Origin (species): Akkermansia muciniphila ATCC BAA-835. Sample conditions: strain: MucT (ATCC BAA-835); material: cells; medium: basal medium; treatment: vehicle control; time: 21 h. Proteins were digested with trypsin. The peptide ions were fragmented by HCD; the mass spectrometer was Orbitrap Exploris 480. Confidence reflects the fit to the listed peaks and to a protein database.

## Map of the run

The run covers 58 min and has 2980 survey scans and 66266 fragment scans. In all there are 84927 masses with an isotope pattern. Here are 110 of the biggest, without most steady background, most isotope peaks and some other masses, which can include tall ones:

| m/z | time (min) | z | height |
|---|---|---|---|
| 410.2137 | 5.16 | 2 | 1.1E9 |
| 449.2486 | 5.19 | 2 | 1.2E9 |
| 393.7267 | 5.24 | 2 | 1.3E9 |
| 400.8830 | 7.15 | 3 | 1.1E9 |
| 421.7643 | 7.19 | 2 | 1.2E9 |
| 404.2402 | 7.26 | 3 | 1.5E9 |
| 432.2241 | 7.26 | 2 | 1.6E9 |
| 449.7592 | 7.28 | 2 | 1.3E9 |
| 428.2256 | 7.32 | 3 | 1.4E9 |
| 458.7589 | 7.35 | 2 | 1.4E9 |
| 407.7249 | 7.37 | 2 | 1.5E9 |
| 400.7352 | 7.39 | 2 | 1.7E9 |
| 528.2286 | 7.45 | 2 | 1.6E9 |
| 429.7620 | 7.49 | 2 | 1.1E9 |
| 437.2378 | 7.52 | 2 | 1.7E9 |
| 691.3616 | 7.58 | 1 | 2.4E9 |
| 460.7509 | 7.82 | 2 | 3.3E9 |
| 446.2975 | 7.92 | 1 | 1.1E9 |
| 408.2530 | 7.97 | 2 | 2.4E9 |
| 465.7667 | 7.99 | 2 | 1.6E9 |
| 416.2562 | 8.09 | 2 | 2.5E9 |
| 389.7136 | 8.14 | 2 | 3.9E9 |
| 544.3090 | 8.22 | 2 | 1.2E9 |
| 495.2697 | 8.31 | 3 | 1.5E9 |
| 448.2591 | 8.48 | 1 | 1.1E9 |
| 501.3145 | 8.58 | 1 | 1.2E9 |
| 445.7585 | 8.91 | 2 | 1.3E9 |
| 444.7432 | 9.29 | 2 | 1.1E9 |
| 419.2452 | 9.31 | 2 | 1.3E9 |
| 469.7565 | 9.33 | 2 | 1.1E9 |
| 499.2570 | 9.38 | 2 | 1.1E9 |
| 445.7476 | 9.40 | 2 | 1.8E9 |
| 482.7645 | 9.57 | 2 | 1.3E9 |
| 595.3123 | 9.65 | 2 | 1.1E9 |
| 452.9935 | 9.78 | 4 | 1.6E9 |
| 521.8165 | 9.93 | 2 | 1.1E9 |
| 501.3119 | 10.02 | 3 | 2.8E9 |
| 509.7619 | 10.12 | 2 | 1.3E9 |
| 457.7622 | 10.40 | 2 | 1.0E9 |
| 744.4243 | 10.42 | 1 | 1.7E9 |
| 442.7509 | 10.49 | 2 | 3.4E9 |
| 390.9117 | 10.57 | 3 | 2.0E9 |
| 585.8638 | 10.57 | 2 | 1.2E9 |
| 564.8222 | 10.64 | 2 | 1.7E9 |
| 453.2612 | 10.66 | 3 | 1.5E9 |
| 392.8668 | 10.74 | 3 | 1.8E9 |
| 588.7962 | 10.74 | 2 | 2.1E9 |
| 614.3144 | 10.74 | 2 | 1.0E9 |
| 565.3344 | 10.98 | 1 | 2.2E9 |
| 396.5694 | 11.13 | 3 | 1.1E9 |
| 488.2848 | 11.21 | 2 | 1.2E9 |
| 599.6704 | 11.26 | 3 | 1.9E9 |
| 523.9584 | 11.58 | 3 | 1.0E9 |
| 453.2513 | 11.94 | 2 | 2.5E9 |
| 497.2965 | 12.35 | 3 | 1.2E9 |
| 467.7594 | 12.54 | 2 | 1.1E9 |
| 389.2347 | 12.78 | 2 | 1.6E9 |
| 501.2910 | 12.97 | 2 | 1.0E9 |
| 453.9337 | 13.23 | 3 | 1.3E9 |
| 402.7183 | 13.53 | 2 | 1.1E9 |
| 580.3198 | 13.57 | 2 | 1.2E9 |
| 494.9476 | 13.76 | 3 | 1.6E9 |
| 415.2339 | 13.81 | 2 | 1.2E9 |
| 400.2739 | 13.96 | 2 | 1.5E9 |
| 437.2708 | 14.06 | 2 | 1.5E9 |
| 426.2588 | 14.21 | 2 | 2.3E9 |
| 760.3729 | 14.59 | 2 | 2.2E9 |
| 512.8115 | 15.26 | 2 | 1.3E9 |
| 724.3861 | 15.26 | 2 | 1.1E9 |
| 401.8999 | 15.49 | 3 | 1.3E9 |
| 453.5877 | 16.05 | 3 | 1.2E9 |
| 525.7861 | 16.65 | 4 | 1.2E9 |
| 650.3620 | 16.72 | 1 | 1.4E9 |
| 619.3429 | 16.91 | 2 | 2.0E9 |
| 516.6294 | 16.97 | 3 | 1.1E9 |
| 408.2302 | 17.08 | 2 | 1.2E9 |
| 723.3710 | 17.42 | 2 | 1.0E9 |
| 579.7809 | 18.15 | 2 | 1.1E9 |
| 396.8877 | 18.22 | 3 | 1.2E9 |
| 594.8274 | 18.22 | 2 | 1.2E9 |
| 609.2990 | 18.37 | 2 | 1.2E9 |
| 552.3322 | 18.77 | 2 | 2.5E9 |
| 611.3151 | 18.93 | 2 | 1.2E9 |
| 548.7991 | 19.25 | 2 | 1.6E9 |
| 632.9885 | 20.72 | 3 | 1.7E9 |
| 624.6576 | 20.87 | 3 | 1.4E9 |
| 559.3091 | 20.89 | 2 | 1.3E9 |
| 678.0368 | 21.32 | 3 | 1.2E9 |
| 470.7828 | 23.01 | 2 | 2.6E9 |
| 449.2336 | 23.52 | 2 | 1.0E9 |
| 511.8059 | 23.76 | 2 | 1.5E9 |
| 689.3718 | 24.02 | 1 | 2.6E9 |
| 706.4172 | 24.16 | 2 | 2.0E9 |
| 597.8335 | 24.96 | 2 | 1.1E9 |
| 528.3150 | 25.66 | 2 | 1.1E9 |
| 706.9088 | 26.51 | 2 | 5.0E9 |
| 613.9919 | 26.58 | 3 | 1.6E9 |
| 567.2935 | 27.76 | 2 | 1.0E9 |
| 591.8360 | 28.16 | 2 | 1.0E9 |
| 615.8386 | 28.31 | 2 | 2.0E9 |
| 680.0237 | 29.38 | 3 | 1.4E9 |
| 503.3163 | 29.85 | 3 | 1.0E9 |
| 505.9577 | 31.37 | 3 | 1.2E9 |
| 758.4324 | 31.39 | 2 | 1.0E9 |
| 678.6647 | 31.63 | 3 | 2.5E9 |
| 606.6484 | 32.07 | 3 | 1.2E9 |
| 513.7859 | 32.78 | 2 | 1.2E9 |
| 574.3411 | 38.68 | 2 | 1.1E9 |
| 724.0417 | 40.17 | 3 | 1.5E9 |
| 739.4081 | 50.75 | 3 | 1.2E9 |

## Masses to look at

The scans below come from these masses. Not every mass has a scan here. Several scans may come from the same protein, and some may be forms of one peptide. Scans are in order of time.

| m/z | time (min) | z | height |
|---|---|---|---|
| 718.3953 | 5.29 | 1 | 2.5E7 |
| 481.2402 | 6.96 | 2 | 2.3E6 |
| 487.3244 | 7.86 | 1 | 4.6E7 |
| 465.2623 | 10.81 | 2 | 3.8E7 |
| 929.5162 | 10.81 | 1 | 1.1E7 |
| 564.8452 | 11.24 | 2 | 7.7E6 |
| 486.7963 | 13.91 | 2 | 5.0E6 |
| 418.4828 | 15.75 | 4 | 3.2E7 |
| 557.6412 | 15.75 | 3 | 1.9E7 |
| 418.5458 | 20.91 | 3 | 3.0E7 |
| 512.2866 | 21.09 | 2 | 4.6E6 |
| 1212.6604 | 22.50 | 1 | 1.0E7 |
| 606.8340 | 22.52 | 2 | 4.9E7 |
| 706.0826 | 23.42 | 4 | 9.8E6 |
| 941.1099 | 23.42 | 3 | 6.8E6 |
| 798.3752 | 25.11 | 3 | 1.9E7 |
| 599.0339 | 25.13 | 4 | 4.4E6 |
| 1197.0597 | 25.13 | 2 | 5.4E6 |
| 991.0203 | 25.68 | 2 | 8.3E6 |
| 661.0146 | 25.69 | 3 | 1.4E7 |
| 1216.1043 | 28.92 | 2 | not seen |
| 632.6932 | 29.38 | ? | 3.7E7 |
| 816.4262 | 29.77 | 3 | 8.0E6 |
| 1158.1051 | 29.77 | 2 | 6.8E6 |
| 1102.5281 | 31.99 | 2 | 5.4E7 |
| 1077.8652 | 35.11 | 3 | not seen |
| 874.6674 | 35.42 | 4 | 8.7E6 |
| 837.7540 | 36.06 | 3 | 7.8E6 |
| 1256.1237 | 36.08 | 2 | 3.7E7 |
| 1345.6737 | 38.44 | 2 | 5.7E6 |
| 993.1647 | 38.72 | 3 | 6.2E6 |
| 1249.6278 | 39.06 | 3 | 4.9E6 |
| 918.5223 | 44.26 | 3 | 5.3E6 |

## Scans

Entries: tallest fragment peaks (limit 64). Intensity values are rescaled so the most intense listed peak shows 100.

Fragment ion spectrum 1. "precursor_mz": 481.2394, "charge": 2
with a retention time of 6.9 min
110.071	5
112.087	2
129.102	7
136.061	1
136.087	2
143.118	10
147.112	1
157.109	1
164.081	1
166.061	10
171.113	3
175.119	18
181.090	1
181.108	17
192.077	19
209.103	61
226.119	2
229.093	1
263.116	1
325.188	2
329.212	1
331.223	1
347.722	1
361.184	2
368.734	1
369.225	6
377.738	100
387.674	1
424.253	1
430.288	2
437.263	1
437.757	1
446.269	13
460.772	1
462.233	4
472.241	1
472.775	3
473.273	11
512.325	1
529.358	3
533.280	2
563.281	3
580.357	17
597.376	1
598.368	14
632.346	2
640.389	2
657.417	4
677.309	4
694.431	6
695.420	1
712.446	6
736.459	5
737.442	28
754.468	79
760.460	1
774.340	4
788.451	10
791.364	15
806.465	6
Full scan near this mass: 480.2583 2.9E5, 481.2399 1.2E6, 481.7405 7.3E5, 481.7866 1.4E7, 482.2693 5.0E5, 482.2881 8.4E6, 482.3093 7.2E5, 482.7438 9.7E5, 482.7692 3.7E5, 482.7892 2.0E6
What each peak is:
mz,ion
112.09,immonium R-NH3
143.12,a(2)
157.11,y(1)-H2O
171.11,b(2)
175.12,y(1)
361.18,y(3)
387.67,y(7)-NH3 2+
462.23,y(4)
563.28,y(5)
774.34,y(7)-NH3
791.36,y(7)
Proposed peptides:
- AVNNTTGER (very likely, 90%)
Apparently also in the isolation window: AHPQVVRR [z=2] - b(2) 209.10, y(2) 331.22, y(3) 430.29, y(4) 529.36, b(5) 533.28, y(5) 657.42, y(6) 754.47, b(7) 788.45

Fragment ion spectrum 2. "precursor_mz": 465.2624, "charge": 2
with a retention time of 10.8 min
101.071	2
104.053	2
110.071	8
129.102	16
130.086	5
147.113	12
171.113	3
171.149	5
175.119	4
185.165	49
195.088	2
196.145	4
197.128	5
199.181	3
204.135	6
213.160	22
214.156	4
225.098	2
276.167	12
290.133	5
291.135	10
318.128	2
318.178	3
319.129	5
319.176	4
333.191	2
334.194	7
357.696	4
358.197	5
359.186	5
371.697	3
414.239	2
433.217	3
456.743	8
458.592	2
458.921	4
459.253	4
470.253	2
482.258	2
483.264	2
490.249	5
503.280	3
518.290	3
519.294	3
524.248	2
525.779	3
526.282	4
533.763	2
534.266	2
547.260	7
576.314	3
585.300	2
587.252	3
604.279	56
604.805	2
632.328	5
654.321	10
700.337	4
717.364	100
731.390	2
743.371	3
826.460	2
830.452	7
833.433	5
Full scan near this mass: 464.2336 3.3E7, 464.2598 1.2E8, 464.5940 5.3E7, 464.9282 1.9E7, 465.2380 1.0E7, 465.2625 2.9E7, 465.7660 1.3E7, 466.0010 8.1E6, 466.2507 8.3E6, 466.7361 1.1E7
What each peak is:
mz,ion
171.11,int IG
175.12,y(1)
185.17,a(2)
213.16,b(2)
319.18,y(3)
359.19,y(7) 2+
433.22,y(4)
456.74,p-NH3 2+
547.26,y(5)
587.25,y(6)-NH3
604.28,y(6)
700.34,y(7)-NH3
717.36,y(7)
830.45,y(8)
Proposed peptides:
- VIIGNNGSR (near certain, 99%)

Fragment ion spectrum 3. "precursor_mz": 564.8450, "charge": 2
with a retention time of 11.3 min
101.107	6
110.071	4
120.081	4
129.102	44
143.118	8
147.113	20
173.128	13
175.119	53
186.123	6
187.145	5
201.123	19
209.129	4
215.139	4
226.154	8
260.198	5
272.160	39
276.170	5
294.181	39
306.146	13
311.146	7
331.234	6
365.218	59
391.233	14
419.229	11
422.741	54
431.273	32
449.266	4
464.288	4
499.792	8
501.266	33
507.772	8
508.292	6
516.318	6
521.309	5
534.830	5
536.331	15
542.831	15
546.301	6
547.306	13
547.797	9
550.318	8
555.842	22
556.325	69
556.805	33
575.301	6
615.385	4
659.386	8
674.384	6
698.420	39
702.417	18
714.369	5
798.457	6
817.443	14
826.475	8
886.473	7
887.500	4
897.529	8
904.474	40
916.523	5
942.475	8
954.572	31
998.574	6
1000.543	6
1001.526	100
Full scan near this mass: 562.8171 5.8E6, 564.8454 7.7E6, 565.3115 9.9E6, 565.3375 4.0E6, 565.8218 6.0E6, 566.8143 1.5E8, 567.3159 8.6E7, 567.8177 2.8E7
What each peak is:
mz,ion
101.11,immonium K
175.12,y(1)
187.15,a(2)
215.14,b(2)
431.27,y(3)
449.27,y(7)-NH3 2+
499.79,y(8)-NH3 2+
546.30,y(4)
555.84,p-H2O 2+
659.39,y(5)
698.42,b(6)
798.46,y(6)-NH3
826.48,b(7)
897.53,y(7)-NH3
954.57,b(8)
998.57,y(8)-NH3
Proposed peptides:
- ITVRLDQKR (near certain, 99%)

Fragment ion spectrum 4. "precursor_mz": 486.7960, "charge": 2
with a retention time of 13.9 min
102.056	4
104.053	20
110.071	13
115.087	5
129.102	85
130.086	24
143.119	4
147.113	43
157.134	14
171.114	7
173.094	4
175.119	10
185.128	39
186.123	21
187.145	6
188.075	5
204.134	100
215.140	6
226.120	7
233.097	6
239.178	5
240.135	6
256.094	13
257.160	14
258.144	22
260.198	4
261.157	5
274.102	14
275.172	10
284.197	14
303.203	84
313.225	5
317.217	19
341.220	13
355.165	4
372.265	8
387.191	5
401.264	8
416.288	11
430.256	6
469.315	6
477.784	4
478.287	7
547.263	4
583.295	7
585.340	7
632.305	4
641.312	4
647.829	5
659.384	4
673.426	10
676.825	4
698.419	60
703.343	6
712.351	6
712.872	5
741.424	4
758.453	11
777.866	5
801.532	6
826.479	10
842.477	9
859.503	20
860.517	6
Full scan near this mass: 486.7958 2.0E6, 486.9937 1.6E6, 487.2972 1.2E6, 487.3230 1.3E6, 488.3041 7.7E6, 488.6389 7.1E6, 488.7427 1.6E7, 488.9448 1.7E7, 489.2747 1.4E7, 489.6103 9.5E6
Relative to scan 3, the neutral mass is about 156.10 Da lighter. The peaks in common include scan 3's b(2), b(6) and b(7). Moved by the same mass: scan 3's y(3) to 275.17 (y(2) here).
What each peak is:
mz,ion
129.10,y(1)-H2O
130.09,y(1)-NH3
147.11,y(1)
187.15,a(2)
215.14,b(2)
257.16,y(2)-H2O
258.14,y(2)-NH3
275.17,y(2)
430.26,y(7) 2+
478.29,p-NH3 2+
659.38,y(5)
698.42,b(6)
741.42,y(6)-NH3
758.45,y(6)
826.48,b(7)
842.48,y(7)-NH3
859.50,y(7)
Proposed peptides:
- ITVRLDQK (near certain, 99%)

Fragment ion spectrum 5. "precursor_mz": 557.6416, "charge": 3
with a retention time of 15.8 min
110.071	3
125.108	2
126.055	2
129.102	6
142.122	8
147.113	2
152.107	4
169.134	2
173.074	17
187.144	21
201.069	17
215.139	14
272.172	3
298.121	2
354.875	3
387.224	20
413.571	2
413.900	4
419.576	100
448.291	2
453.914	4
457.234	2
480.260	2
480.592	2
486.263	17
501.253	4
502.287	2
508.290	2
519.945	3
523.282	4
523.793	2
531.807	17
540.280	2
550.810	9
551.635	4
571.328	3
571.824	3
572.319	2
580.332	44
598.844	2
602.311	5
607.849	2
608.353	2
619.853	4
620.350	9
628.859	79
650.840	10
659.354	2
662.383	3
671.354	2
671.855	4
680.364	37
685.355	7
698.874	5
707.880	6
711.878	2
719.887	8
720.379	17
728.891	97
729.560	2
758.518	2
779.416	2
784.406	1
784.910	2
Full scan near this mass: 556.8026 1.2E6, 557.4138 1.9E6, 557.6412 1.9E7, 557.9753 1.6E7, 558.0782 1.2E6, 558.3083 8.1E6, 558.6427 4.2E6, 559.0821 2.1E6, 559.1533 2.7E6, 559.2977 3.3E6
What each peak is:
mz,ion
110.07,immonium H
173.07,int PC-CO
187.14,a(2)
201.07,int PC
215.14,b(2)
272.17,y(2)
298.12,int PCP
453.91,y(11) 3+
486.26,y(12) 3+
519.95,y(13) 3+
531.81,y(8) 2+
551.64,p-H2O 3+
571.82,y(9)-NH3 2+
580.33,y(9) 2+
620.35,y(10)-NH3 2+
628.86,y(10) 2+
662.38,y(5)
671.86,y(11)-NH3 2+
680.36,y(11) 2+
720.38,y(12)-NH3 2+
728.89,y(12) 2+
779.42,y(13) 2+
Proposed peptides:
- LTPCPPPFRPHRPR (near certain, 99%)

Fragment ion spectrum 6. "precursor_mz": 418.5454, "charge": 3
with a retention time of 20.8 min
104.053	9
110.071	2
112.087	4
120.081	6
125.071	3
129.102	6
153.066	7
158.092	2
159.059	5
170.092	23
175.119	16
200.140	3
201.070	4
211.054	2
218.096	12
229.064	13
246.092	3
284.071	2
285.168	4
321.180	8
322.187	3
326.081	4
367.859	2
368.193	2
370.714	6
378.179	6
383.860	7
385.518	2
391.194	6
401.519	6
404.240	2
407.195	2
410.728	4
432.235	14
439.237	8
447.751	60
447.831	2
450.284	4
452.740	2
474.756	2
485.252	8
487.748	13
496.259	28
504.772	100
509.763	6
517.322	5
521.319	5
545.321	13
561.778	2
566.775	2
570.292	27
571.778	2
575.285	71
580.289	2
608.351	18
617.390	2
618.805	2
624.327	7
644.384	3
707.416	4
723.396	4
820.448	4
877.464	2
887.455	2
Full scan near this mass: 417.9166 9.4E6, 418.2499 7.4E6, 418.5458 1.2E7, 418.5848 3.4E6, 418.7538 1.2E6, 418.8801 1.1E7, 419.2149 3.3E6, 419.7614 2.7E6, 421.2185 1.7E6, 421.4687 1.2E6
What each peak is:
mz,ion
104.05,immonium M
112.09,immonium R-NH3
120.08,immonium F
158.09,y(1)-NH3
175.12,y(1)
218.10,a(2)
229.06,b(2)-NH3
246.09,b(2)
321.18,y(4) 2+
322.19,y(2)
368.19,int NGPV
370.71,y(5) 2+
410.73,y(6)-NH3 2+
439.24,y(7)-NH3 2+
447.75,y(7) 2+
485.25,y(3)
496.26,y(8)-NH3 2+
504.77,y(8) 2+
561.78,y(9)-NH3 2+
570.29,y(9) 2+
624.33,y(4)-NH3
723.40,y(5)-NH3
820.45,y(6)-NH3
877.46,y(7)-NH3
Proposed peptides:
- NMNGPVRYFR (near certain, 99%)
Apparently also in the isolation window: RQFLVSAFKR [z=3] - b(2) 285.17, b(3) 432.24, y(3) 450.28, y(4) 521.32, b(4) 545.32, y(5) 608.35, b(5) 644.38, y(6) 707.42

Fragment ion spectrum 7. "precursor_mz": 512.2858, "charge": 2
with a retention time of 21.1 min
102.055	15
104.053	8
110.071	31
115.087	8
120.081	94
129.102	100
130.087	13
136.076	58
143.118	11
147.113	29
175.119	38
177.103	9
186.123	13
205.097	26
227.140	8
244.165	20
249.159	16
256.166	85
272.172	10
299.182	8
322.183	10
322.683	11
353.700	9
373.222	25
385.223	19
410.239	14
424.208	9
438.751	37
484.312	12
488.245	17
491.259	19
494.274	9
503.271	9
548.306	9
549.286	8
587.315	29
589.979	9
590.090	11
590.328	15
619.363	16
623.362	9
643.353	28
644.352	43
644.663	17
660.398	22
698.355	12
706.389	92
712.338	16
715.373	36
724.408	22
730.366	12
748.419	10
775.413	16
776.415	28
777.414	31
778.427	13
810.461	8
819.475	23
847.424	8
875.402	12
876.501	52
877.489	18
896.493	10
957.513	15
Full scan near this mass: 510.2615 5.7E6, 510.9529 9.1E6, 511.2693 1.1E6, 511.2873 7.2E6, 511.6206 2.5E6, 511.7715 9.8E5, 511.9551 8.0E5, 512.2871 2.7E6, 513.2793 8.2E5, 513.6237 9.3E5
What each peak is:
mz,ion
120.08,immonium F
129.10,y(1)-H2O
130.09,y(1)-NH3
147.11,y(1)
177.10,a(2)
205.10,b(2)
353.70,y(6) 2+
410.24,y(7) 2+
438.75,y(8) 2+
491.26,y(4)
503.27,p-H2O 2+
619.36,y(5)
706.39,y(6)
819.48,y(7)
876.50,y(8)
Proposed peptides:
- FGISKTGWK (near certain, 99%)
Apparently also in the isolation window: IYTRFSGYVGGKQVDTPR [z=4] - y(1) 175.12, y(2) 272.17, y(3) 373.22, y(4) 488.25, y(5) 587.32, y(6) 715.37, y(9) 957.51

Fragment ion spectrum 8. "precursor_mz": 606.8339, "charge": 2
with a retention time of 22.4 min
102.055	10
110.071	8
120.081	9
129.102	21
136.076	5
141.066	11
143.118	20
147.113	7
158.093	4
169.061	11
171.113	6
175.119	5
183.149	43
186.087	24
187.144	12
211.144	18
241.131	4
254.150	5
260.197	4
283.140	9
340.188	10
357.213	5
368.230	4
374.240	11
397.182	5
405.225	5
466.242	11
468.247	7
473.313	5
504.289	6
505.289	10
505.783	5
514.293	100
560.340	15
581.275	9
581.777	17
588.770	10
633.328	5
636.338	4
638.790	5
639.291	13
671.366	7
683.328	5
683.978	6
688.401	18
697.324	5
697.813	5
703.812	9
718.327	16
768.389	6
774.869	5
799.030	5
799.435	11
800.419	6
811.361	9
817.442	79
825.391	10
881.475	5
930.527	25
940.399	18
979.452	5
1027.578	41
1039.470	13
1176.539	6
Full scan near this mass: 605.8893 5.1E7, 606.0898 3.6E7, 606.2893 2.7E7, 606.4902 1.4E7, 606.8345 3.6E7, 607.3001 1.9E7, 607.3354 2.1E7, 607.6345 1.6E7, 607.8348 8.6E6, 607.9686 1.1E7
What each peak is:
mz,ion
102.06,immonium E
129.10,y(1)-H2O
147.11,y(1)
158.09,a(2)
169.06,b(2)-NH3
183.15,int PI-CO
186.09,b(2)
211.14,int PI
260.20,y(2)
283.14,b(3)
340.19,int PIE
357.21,y(3)-NH3
374.24,y(3)
468.25,int PIEQ
473.31,y(4)
505.29,y(9)-H2O 2+
505.78,y(9)-NH3 2+
514.29,y(9) 2+
560.34,y(5)
688.40,y(6)
799.44,y(7)-H2O
800.42,y(7)-NH3
817.44,y(7)
930.53,y(8)
1027.58,y(9)
Proposed peptides:
- ANPIEQSVNLK (near certain, 99%)

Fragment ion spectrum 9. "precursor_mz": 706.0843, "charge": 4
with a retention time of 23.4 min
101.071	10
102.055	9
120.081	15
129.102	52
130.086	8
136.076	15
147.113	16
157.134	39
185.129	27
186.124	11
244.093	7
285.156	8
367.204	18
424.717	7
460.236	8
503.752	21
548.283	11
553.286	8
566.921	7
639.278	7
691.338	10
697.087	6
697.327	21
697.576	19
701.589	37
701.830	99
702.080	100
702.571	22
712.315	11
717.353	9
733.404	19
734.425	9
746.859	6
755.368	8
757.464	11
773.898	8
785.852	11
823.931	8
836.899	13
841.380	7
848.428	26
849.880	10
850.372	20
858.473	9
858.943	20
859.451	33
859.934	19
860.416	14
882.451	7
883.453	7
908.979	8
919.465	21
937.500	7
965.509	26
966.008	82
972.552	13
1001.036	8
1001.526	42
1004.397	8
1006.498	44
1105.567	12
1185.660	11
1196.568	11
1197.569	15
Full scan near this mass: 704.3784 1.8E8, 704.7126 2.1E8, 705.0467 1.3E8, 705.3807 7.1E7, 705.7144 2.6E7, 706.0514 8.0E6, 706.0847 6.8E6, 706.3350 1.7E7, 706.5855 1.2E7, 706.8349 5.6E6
What each peak is:
mz,ion
101.07,a(1)
102.06,immonium E
120.08,immonium F
129.10,y(1)-H2O
130.09,y(1)-NH3
136.08,immonium Y
147.11,y(1)
186.12,int GK
244.09,b(2)
367.20,y(6) 2+
424.72,y(7) 2+
460.24,y(8) 2+
503.75,y(9) 2+
548.28,y(4)
553.29,y(10) 2+
691.34,y(12) 2+
701.83,p-NH3 4+
702.08,p-NH3 4+ isotope
712.32,b(13)-NH3 2+
733.40,y(6)
746.86,y(13)-NH3 2+
755.37,y(13) 2+
785.85,b(14)-NH3 2+
836.90,y(14) 2+
848.43,y(7)
849.88,b(15)-H2O 2+
850.37,b(15)-NH3 2+
919.47,y(8)
1004.40,b(10)-NH3
1006.50,y(9)
1105.57,y(10)
Proposed peptides:
- QDGKTSGMTDKYQFEVSADGKNWTK (very likely, 90%)

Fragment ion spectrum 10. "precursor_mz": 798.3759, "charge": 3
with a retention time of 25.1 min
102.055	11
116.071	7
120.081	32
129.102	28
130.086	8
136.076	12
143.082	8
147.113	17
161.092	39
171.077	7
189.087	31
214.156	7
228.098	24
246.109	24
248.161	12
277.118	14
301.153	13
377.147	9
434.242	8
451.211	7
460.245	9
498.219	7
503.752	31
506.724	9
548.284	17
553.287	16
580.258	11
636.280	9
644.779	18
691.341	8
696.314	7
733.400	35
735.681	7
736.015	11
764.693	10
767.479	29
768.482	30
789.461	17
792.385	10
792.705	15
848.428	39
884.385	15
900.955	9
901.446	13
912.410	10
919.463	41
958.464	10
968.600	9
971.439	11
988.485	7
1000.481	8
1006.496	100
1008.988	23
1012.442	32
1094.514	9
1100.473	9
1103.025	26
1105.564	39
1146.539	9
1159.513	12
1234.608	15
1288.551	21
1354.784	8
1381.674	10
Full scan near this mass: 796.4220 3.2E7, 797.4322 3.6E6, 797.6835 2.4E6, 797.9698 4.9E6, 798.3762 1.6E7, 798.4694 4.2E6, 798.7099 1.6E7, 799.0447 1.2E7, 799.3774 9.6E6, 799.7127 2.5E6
Against scan 9, the neutral mass is about 428.20 Da lighter. The peaks in common include that scan's y(6), y(7), y(8), y(9), y(9) 2+, y(10), y(10) 2+ and y(12) 2+.
What each peak is:
mz,ion
102.06,immonium E
116.07,y(2)-NH3 2+
120.08,immonium F
129.10,y(1)-H2O
130.09,y(1)-NH3
136.08,immonium Y
147.11,y(1)
161.09,a(2)
171.08,b(2)-H2O
189.09,b(2)
228.10,b(3)-H2O
246.11,b(3)
248.16,y(2)
277.12,int FE
301.15,int DGK
377.15,b(4)
434.24,y(3)
503.75,y(9) 2+
506.72,b(9) 2+
548.28,y(4)
553.29,y(10) 2+
580.26,b(10) 2+
644.78,b(11) 2+
691.34,y(12) 2+
733.40,y(6)
735.68,y(19) 3+
736.02,y(19) 3+ isotope
764.69,y(20) 3+
792.71,p-NH3 3+
848.43,y(7)
884.39,b(8)
900.96,y(15) 2+
901.45,y(8)-H2O
919.46,y(8)
958.46,y(16) 2+
971.44,b(18)-H2O 2+
988.49,y(9)-H2O
1000.48,y(17)-NH3 2+
1006.50,y(9)
1008.99,y(17) 2+
1012.44,b(9)
1094.51,y(19)-NH3 2+
1103.03,y(19) 2+
1105.56,y(10)
1146.54,y(20) 2+
1159.51,b(10)
1234.61,y(11)
1288.55,b(11)
1381.67,y(12)
Proposed peptides:
- TSGMTDKYQFEVSADGKNWTK (near certain, 99%)

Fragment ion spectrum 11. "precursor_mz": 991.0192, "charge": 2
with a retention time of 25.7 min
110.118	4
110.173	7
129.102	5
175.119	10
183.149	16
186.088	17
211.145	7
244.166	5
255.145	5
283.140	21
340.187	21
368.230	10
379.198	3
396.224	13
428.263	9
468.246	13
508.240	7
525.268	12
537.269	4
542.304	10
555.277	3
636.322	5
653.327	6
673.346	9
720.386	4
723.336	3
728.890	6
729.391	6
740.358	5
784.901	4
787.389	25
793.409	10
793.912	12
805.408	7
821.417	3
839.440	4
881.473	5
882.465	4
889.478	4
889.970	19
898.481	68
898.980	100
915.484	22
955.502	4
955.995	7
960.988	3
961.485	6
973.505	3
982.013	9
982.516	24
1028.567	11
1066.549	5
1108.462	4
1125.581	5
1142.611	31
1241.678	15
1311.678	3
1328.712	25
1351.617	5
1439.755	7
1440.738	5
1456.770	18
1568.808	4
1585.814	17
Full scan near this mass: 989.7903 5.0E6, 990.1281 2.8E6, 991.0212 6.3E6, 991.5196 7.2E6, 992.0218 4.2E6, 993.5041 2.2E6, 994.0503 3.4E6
Compared with scan 8, this peptide measures about 768.37 Da heavier. Recurring here: that scan's b(2) and b(3). Moved by the same mass: that scan's y(1) to 915.48 (y(8) here), y(2) to 1028.57 (y(9) here), y(3) to 1142.61 (y(10) here), y(4) to 1241.68 (y(11) here), y(5) to 1328.71 (y(12) here).
What each peak is:
mz,ion
175.12,y(1)
183.15,int PI-CO
186.09,b(2)
211.15,int PI
255.15,a(3)
283.14,b(3)
340.19,int PIE
368.23,a(4)
379.20,b(4)-NH3
396.22,b(4)
428.26,y(4)
468.25,int PIEQ
508.24,b(5)-NH3
525.27,b(5)
542.30,y(5)
555.28,int PIEQS
653.33,b(6)
673.35,y(6)
723.34,b(7)-NH3
728.89,y(13) 2+
729.39,y(13) 2+ isotope
740.36,b(7)
784.90,y(14)-NH3 2+
787.39,y(7)
793.41,y(14) 2+
793.91,y(14) 2+ isotope
821.42,b(8)-H2O
889.48,y(16)-H2O 2+
889.97,y(16)-NH3 2+
898.48,y(16) 2+
898.98,y(16) 2+ isotope
915.48,y(8)
955.50,y(17) 2+
956.00,y(17) 2+ isotope
982.01,p-H2O 2+
1028.57,y(9)
1066.55,b(10)
1125.58,y(10)-NH3
1142.61,y(10)
1241.68,y(11)
1311.68,y(12)-NH3
1328.71,y(12)
1456.77,y(13)
1585.81,y(14)
Proposed peptides:
- ANPIEQSVNLKNMNGPVR (near certain, 99%)

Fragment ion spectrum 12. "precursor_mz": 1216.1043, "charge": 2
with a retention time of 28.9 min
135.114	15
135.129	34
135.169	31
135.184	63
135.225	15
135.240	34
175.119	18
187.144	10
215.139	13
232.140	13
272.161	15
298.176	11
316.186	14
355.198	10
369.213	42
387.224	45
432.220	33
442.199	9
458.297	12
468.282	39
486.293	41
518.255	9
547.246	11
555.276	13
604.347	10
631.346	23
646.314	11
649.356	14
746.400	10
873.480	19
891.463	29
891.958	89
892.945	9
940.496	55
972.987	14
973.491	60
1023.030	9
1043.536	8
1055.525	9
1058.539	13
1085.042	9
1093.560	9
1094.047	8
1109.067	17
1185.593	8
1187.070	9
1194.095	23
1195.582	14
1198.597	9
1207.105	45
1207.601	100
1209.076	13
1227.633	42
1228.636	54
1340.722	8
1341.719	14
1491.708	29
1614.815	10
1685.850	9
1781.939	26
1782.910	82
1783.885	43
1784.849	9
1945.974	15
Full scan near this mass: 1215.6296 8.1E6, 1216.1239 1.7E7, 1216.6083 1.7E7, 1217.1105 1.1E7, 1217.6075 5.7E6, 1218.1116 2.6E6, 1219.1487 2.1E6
What each peak is:
mz,ion
604.35,y(5)
1043.54,b(12)
1207.11,p-H2O 2+
1207.60,p-NH3 2+
Proposed peptides:
- VKTATSGNAAAAIDDNPETSWLAK (toss-up, 60%)
- TSEISVAELASRFGGGGHAMAAGVR (long shot, 10%)

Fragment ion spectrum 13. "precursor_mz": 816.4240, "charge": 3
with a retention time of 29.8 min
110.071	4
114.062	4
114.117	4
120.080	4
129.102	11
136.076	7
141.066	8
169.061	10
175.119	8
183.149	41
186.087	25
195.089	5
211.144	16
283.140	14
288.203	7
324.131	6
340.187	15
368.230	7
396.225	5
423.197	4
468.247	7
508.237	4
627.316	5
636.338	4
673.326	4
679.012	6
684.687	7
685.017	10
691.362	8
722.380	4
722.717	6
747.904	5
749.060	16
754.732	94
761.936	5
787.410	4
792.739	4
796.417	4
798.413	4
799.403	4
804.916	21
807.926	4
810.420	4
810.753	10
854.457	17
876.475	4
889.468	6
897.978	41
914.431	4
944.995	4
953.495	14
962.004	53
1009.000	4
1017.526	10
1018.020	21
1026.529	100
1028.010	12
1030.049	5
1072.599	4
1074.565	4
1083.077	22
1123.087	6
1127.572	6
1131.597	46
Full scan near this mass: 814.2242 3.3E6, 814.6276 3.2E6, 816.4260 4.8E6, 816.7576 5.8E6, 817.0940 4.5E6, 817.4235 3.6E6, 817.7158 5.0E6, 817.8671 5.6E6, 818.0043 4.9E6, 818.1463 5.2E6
Compared with scan 11, the neutral mass is about 466.23 Da heavier. Recurring here: scan 11's b(2), b(3), b(4) and y(1). Shifted by that mass, divided by the ion's charge: scan 11's y(13) 2+ to 962.00 (y(16) 2+ here), y(14) 2+ to 1026.53 (y(17) 2+ here), y(16) 2+ to 1131.60 (y(19) 2+ here).
What each peak is:
mz,ion
120.08,immonium F
136.08,immonium Y
169.06,b(2)-NH3
175.12,y(1)
183.15,int PI-CO
186.09,b(2)
211.14,int PI
283.14,b(3)
340.19,int PIE
368.23,a(4)
396.23,b(4)
468.25,int PIEQ
508.24,b(5)-NH3
627.32,y(10) 2+
691.36,y(11) 2+
722.38,y(18) 3+
722.72,y(18) 3+ isotope
747.90,y(12) 2+
754.73,y(19) 3+
796.42,y(13)-NH3 2+
810.42,p-H2O 3+
810.75,p-NH3 3+
854.46,y(14) 2+
889.47,y(15)-NH3 2+
897.98,y(15) 2+
953.50,y(16)-NH3 2+
962.00,y(16) 2+
1017.53,y(17)-H2O 2+
1018.02,y(17)-NH3 2+
1026.53,y(17) 2+
1074.57,y(18)-NH3 2+
1083.08,y(18) 2+
1123.09,y(19)-NH3 2+
1131.60,y(19) 2+
Proposed peptides:
- ANPIEQSVNLKNMNGPVRYFR (near certain, 99%)

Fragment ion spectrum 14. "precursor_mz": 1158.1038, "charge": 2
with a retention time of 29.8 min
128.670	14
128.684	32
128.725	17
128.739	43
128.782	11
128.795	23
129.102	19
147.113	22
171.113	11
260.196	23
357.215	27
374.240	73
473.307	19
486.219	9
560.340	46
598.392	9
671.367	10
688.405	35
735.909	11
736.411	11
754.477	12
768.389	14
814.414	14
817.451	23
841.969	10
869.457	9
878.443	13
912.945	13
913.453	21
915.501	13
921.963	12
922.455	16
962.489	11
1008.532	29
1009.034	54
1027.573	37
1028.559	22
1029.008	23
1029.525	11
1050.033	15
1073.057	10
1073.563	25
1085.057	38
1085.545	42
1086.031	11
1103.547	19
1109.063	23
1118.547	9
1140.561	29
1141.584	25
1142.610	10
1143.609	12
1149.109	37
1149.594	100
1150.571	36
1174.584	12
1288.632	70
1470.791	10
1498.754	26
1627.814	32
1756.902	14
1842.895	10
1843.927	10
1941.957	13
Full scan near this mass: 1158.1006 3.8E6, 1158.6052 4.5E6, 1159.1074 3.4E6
Relative to scan 8, the neutral mass is about 1102.54 Da heavier. Recurring here: that scan's y(1), y(2), y(3), y(4), y(5), y(6), y(7) and y(9). Shifted by that mass: that scan's b(2) to 1288.63 (b(12) here).
What each peak is:
mz,ion
129.10,y(1)-H2O
147.11,y(1)
171.11,b(2)
260.20,y(2)
357.22,y(3)-NH3
374.24,y(3)
473.31,y(4)
486.22,b(5)
560.34,y(5)
671.37,y(6)-NH3
688.41,y(6)
814.41,b(15) 2+
817.45,y(7)
841.97,y(15) 2+
878.44,b(16) 2+
912.95,b(17)-H2O 2+
913.45,b(17)-NH3 2+
915.50,y(16) 2+
921.96,b(17) 2+
962.49,b(18)-H2O 2+
1008.53,y(18) 2+
1009.03,y(18) 2+ isotope
1027.57,y(9)
1073.06,y(19) 2+
1073.56,y(19) 2+ isotope
1085.06,b(20) 2+
1085.55,b(10)-H2O
1103.55,b(10)
1149.11,p-H2O 2+
1149.59,p-NH3 2+
1174.58,b(11)
1288.63,b(12)
1498.75,b(14)
1627.81,b(15)
1842.90,b(17)
1941.96,b(18)
Proposed peptides:
- VAEGEFSNLRANPIEQSVNLK (near certain, 99%)

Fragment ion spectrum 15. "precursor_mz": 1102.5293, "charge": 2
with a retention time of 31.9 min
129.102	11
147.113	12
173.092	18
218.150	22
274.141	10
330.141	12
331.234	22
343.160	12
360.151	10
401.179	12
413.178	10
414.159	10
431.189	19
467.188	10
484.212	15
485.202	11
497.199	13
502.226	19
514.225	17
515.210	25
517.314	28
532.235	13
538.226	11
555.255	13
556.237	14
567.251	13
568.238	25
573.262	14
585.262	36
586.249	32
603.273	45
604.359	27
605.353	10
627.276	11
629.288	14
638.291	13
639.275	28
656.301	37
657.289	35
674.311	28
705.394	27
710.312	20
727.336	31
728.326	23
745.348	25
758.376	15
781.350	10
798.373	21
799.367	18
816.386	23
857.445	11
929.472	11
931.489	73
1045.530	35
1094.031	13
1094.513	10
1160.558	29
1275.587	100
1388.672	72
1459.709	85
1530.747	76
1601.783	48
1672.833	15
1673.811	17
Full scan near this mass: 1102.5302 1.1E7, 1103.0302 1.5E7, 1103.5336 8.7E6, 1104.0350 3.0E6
What each peak is:
mz,ion
129.10,y(1)-H2O
147.11,y(1)
173.09,b(2)
218.15,y(2)
274.14,b(3)
330.14,int SGNA
331.23,y(3)
343.16,b(4)-H2O
360.15,int TSGN
514.23,b(6)-H2O
515.21,b(6)-NH3
517.31,y(4)
532.24,b(6)
585.26,b(7)-H2O
586.25,b(7)-NH3
603.27,b(7)
629.29,y(11)-H2O 2+
638.29,y(11) 2+
656.30,b(8)-H2O
657.29,b(8)-NH3
674.31,b(8)
705.39,y(6)
727.34,b(9)-H2O
728.33,b(9)-NH3
745.35,b(9)
798.37,b(10)-H2O
816.39,b(10)
929.47,b(11)
931.49,y(8)
1045.53,y(9)
1160.56,y(10)
1275.59,y(11)
1388.67,y(12)
1459.71,y(13)
1530.75,y(14)
1601.78,y(15)
1672.83,y(16)
Proposed peptides:
- TATSGNAAAAIDDNPETSWLAK (near certain, 99%)

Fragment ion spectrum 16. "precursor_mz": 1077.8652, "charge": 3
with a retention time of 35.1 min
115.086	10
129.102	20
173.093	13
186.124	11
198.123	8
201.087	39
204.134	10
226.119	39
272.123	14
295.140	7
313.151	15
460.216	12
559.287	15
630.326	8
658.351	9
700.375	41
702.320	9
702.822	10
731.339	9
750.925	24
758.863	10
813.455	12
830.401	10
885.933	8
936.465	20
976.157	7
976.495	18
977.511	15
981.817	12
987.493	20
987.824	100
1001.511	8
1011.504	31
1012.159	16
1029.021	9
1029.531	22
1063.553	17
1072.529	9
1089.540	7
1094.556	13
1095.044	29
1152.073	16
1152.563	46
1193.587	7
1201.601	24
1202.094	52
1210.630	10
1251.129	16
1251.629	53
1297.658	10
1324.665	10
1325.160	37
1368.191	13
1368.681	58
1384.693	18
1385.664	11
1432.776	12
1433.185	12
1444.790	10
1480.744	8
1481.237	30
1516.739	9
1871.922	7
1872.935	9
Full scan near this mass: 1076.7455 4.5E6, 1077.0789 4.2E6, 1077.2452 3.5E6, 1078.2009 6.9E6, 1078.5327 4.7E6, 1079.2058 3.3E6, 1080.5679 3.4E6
What each peak is:
mz,ion
129.10,y(1)-H2O
173.09,a(2)
186.12,y(2)-H2O
201.09,b(2)
204.13,y(2)
272.12,b(3)
295.14,int PQS-H2O
313.15,int PQS
559.29,int PQSFV
700.38,y(6)
731.34,b(7)
813.46,y(7)
830.40,b(8)
936.47,y(16) 2+
987.49,y(26) 3+
1011.50,b(19) 2+
1029.02,y(18) 2+
1029.53,y(18) 2+ isotope
1063.55,y(9)
1094.56,y(19) 2+
1152.07,y(20) 2+
1193.59,y(10)-NH3
1201.60,y(21) 2+
1202.09,y(21) 2+ isotope
1210.63,y(10)
1251.13,y(22) 2+
1297.66,y(11)
1324.67,y(23) 2+
1368.19,y(24) 2+
1384.69,y(12)
1480.74,y(26) 2+
1871.92,y(16)
1872.94,y(16) isotope
Proposed peptides:
- AEAPQSFVVDMGKPYQVSSFSYLPRQDGK (near certain, 99%)

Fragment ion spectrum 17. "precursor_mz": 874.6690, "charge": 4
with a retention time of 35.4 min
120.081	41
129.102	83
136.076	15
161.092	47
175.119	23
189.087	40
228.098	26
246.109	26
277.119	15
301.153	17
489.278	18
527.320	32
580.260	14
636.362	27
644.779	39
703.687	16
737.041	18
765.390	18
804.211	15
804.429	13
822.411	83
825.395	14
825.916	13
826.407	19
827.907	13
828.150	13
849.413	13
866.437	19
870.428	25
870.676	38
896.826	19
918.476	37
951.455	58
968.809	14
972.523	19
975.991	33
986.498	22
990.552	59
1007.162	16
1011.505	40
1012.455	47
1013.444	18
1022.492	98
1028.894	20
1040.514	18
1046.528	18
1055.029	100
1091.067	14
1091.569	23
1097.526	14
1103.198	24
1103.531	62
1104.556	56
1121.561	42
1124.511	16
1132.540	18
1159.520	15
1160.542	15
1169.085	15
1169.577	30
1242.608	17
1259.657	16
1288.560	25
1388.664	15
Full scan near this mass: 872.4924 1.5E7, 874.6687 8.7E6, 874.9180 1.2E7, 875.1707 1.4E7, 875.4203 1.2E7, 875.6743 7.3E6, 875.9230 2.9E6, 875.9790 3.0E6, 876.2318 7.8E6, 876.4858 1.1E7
Compared with scan 10, the neutral mass is about 1102.54 Da heavier. The peaks in common include scan 10's b(2), b(3), b(10), b(10) 2+, b(11) and b(11) 2+. Moved by the same mass, divided by the ion's charge: scan 10's y(9) 2+ to 1055.03 (y(19) 2+ here), y(10) 2+ to 1104.56 (y(20) 2+ here), y(12) 2+ to 1242.61 (y(22) 2+ here), y(19) 3+ to 1103.20 (y(29) 3+ here).
What each peak is:
mz,ion
120.08,immonium F
136.08,immonium Y
161.09,a(2)
175.12,y(1)
189.09,b(2)
228.10,b(3)-H2O
246.11,b(3)
277.12,int FE
301.15,int DGK
489.28,y(4)
580.26,b(10) 2+
644.78,b(11) 2+
703.69,y(19) 3+
765.39,y(6)
822.41,y(7)
825.40,b(22) 3+
825.92,y(14) 2+
849.41,y(30) 4+
918.48,y(16) 2+
951.46,y(8)
975.99,y(17) 2+
1011.51,y(18) 2+
1022.49,y(9)
1040.51,y(27) 3+
1055.03,y(19) 2+
1103.20,y(29) 3+
1103.53,y(29) 3+ isotope
1104.56,y(20) 2+
1121.56,y(10)
1159.52,b(10)
1169.09,y(21) 2+
1169.58,y(21) 2+ isotope
1242.61,y(22) 2+
1288.56,b(11)
Proposed peptides:
- TSGMTDKYQFEVSADGKNWTKVAEGEFSNLR (near certain, 99%)

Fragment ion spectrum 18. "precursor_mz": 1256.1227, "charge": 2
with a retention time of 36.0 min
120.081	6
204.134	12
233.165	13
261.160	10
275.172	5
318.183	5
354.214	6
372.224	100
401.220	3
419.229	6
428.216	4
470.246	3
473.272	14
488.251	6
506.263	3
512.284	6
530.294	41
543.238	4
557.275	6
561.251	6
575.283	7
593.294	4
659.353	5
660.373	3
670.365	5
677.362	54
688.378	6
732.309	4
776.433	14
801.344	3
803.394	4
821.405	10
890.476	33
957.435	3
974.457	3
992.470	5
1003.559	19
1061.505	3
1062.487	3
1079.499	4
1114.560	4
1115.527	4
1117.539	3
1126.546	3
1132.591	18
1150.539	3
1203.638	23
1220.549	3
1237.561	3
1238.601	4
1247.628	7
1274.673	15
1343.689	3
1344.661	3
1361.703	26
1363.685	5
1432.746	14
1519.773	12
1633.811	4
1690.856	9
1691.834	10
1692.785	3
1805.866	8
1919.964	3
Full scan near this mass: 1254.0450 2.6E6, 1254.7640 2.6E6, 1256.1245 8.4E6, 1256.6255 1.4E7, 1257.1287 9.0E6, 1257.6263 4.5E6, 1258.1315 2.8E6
What each peak is:
mz,ion
120.08,immonium F
204.13,y(2)
233.17,a(2)
261.16,b(2)
275.17,y(3)
318.18,b(3)
354.21,y(4)-H2O
372.22,y(4)
401.22,b(4)-H2O
419.23,b(4)
428.22,int AEIN
473.27,y(5)
488.25,b(5)-H2O
506.26,b(5)
512.28,y(6)-H2O
530.29,y(6)
575.28,b(6)-H2O
593.29,b(6)
659.35,y(7)-H2O
677.36,y(7)
776.43,y(8)
803.39,b(8)-H2O
821.41,b(8)
890.48,y(9)
974.46,b(10)-H2O
992.47,b(10)
1003.56,y(10)
1079.50,b(11)
1117.54,y(24)-NH3 2+
1132.59,y(11)
1150.54,b(12)
1203.64,y(12)
1220.55,b(13)-NH3
1237.56,b(13)
1274.67,y(13)
1343.69,y(14)-H2O
1361.70,y(14)
1432.75,y(15)
1519.77,y(16)
1633.81,y(17)
1805.87,y(19)
Proposed peptides:
- FIGTSSLDGNSASAAEINVFGTPAGK (near certain, 99%)

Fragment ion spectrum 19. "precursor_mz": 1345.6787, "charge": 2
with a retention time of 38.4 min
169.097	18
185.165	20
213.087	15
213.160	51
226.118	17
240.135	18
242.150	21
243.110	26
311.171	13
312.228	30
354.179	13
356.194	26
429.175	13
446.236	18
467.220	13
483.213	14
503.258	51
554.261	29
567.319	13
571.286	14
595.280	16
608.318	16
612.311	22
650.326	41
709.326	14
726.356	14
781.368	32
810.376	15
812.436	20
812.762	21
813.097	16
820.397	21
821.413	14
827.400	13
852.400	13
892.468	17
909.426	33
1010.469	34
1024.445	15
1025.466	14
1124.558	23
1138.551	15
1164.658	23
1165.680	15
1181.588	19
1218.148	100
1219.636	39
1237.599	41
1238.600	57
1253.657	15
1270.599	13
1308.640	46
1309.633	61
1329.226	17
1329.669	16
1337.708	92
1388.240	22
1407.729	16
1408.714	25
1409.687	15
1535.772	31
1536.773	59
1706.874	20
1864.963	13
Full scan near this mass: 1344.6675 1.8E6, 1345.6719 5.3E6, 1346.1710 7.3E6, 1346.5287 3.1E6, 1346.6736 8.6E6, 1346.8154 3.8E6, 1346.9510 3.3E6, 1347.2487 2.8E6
What each peak is:
mz,ion
242.15,b(2)
243.11,int GNA
446.24,y(5)
503.26,y(6)
595.28,b(6)-NH3
612.31,b(6)
650.33,y(7)
709.33,b(7)-NH3
726.36,b(7)
781.37,y(8)
810.38,b(8)-NH3
827.40,b(8)
852.40,y(9)
909.43,y(10)
1010.47,y(11)
1025.47,b(11)-NH3
1138.55,b(12)-NH3
1237.60,y(14)
1238.60,y(14) isotope
1308.64,y(15)
1309.63,y(15) isotope
1535.77,y(18)
Proposed peptides:
- IQANNANTGTGIGAVAGGLTGAMFGGGNAK (near certain, 99%)

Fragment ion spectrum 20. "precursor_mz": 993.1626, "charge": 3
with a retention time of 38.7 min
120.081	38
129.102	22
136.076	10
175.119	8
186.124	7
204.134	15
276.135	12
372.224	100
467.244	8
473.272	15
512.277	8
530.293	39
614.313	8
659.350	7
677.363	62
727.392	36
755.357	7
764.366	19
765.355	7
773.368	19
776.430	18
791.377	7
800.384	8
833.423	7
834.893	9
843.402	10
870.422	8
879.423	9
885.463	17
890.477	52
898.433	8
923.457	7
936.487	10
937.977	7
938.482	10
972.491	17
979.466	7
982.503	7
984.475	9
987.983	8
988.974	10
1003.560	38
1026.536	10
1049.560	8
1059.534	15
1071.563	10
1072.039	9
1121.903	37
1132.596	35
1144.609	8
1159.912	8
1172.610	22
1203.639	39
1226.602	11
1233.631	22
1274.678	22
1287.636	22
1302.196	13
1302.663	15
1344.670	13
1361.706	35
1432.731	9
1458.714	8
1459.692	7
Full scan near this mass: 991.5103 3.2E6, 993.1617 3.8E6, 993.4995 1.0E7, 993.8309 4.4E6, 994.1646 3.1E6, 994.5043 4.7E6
Relative to scan 18, the neutral mass is about 466.24 Da heavier. The peaks in common include scan 18's y(8), y(9), y(10), y(11), y(12), y(13), y(14) and y(15). Moved by the same mass: that scan's b(2) to 727.39 (b(5) here), b(4) to 885.46 (b(7) here), b(5) to 972.49 (b(8) here), b(6) to 1059.53 (b(9) here), b(8) to 1287.64 (b(11) here).
What each peak is:
mz,ion
120.08,immonium F
129.10,y(1)-H2O
136.08,immonium Y
186.12,y(2)-H2O
204.13,y(2)
372.22,y(4)
467.24,b(3)
473.27,y(5)
512.28,y(6)-H2O
530.29,y(6)
614.31,b(4)
659.35,y(7)-H2O
677.36,y(7)
727.39,b(5)
764.37,b(14)-H2O 2+
773.37,b(14) 2+
776.43,y(8)
800.38,b(15)-NH3 2+
843.40,b(16)-H2O 2+
879.42,b(17)-NH3 2+
885.46,b(7)
890.48,y(9)
923.46,b(18) 2+
972.49,b(8)
979.47,b(19)-NH3 2+
1003.56,y(10)
1059.53,b(9)
1132.60,y(11)
1144.61,a(10)
1172.61,b(10)
1203.64,y(12)
1274.68,y(13)
1287.64,b(11)
1344.67,b(12)
1361.71,y(14)
1432.73,y(15)
1458.71,b(13)
Proposed peptides:
- YFRFIGTSSLDGNSASAAEINVFGTPAGK (near certain, 99%)

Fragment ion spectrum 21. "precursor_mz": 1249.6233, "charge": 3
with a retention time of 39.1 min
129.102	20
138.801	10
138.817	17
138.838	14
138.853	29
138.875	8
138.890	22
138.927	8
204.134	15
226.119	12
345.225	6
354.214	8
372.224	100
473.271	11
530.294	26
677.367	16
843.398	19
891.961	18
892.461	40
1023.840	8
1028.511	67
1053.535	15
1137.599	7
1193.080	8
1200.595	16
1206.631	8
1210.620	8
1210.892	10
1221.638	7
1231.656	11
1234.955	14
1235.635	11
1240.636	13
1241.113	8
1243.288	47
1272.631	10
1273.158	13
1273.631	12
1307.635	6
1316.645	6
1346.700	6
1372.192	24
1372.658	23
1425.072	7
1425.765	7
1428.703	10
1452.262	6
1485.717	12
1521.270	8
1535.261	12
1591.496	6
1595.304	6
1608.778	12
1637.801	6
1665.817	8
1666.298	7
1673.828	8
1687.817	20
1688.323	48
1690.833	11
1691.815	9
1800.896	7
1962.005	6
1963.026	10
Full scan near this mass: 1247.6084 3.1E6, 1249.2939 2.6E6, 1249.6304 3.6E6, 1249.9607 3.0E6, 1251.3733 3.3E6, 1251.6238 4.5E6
What each peak is:
mz,ion
129.10,y(1)-H2O
204.13,y(2)
226.12,int PAG
354.21,y(4)-H2O
372.22,y(4)
473.27,y(5)
530.29,y(6)
677.37,y(7)
1028.51,b(18) 2+
1193.08,b(22) 2+
1235.64,b(10)
1243.29,p-H2O 3+
1307.64,b(25) 2+
1428.70,b(27) 2+
1485.72,b(28) 2+
1535.26,b(29) 2+
1608.78,b(30) 2+
1673.83,y(18)-NH3
1687.82,b(32) 2+
1688.32,b(32) 2+ isotope
1690.83,y(18)
Proposed peptides:
- NMNGPVRYFRFIGTSSLDGNSASAAEINVFGTPAGK as its M+1 isotope (very likely, 90%)

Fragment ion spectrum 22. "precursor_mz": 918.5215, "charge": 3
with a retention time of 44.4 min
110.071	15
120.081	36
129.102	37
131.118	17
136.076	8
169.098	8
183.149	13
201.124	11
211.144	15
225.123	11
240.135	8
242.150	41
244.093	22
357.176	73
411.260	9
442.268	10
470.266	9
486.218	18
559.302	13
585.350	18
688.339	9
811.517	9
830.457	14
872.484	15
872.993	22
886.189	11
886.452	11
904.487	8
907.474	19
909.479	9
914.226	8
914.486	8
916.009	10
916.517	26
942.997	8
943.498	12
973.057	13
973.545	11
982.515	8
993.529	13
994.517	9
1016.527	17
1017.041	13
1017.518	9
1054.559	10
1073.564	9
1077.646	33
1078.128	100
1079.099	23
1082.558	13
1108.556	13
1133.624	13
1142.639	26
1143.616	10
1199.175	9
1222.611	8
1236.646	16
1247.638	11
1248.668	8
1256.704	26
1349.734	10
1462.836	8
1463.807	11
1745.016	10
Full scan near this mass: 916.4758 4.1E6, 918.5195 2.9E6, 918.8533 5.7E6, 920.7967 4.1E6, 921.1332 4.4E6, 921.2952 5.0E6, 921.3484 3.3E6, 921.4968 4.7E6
What each peak is: none
Proposed peptides: no confident match

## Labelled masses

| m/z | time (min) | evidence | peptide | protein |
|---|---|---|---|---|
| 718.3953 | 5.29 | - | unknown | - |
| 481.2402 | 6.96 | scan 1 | AVNNTTGER | 17 kDa surface antigen (B2URP9) |
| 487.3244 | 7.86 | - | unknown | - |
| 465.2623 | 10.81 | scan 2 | VIIGNNGSR | 17 kDa surface antigen (B2URP9) |
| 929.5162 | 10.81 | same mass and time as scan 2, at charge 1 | VIIGNNGSR | 17 kDa surface antigen (B2URP9) |
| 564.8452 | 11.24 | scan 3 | ITVRLDQKR | 17 kDa surface antigen (B2URP9) |
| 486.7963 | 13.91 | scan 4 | ITVRLDQK | 17 kDa surface antigen (B2URP9) |
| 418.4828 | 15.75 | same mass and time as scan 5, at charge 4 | LTPCPPPFRPHRPR | Uncharacterized protein (B2UL05) |
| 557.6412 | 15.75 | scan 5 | LTPCPPPFRPHRPR | Uncharacterized protein (B2UL05) |
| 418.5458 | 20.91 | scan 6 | NMNGPVRYFR | alpha-L-fucosidase (B2UNB9) |
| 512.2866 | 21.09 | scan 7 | FGISKTGWK | alpha-L-fucosidase (B2UNB9) |
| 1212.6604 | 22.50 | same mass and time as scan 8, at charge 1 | ANPIEQSVNLK | alpha-L-fucosidase (B2UNB9) |
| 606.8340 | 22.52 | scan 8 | ANPIEQSVNLK | alpha-L-fucosidase (B2UNB9) |
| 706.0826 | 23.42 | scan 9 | QDGKTSGMTDKYQFEVSADGKNWTK | alpha-L-fucosidase (B2UNB9) |
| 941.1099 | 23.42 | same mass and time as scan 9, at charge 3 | QDGKTSGMTDKYQFEVSADGKNWTK | alpha-L-fucosidase (B2UNB9) |
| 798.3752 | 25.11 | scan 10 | TSGMTDKYQFEVSADGKNWTK | alpha-L-fucosidase (B2UNB9) |
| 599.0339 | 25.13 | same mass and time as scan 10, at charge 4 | TSGMTDKYQFEVSADGKNWTK | alpha-L-fucosidase (B2UNB9) |
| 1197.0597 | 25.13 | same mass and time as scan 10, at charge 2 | TSGMTDKYQFEVSADGKNWTK | alpha-L-fucosidase (B2UNB9) |
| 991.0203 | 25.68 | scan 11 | ANPIEQSVNLKNMNGPVR | alpha-L-fucosidase (B2UNB9) |
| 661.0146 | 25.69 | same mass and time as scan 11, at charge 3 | ANPIEQSVNLKNMNGPVR | alpha-L-fucosidase (B2UNB9) |
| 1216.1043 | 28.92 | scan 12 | VKTATSGNAAAAIDDNPETSWLAK (uncertain) | alpha-L-fucosidase (B2UNB9), if the peptide is right |
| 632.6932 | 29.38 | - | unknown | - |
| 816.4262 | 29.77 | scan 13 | ANPIEQSVNLKNMNGPVRYFR | alpha-L-fucosidase (B2UNB9) |
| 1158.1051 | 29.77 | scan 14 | VAEGEFSNLRANPIEQSVNLK | alpha-L-fucosidase (B2UNB9) |
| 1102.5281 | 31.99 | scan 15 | TATSGNAAAAIDDNPETSWLAK | alpha-L-fucosidase (B2UNB9) |
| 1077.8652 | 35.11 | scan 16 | AEAPQSFVVDMGKPYQVSSFSYLPRQDGK | alpha-L-fucosidase (B2UNB9) |
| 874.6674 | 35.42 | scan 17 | TSGMTDKYQFEVSADGKNWTKVAEGEFSNLR | alpha-L-fucosidase (B2UNB9) |
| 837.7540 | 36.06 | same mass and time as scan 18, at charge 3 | FIGTSSLDGNSASAAEINVFGTPAGK | alpha-L-fucosidase (B2UNB9) |
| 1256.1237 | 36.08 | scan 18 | FIGTSSLDGNSASAAEINVFGTPAGK | alpha-L-fucosidase (B2UNB9) |
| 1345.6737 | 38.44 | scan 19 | IQANNANTGTGIGAVAGGLTGAMFGGGNAK | 17 kDa surface antigen (B2URP9) |
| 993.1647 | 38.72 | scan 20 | YFRFIGTSSLDGNSASAAEINVFGTPAGK | alpha-L-fucosidase (B2UNB9) |
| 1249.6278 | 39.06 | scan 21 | NMNGPVRYFRFIGTSSLDGNSASAAEINVFGTPAGK as its M+1 isotope | alpha-L-fucosidase (B2UNB9) |
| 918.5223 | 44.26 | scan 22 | unknown | - |

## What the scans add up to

- Scans 1, 2, 3, 4 and 19: 5 peptides of 17 kDa surface antigen (Amuc_1310, B2URP9). These scans cover residues 54-83, 104-121 and 147-155 of its 159 residues.
- Scans 6, 7, 8, 9, 10, 11, 13, 14, 15, 16, 17, 18, 20 and 21: 14 peptides of alpha-L-fucosidase (Amuc_0392, B2UNB9). These scans cover residues 570-578 and 581-709 of its 709 residues. Scan 12 may belong here too.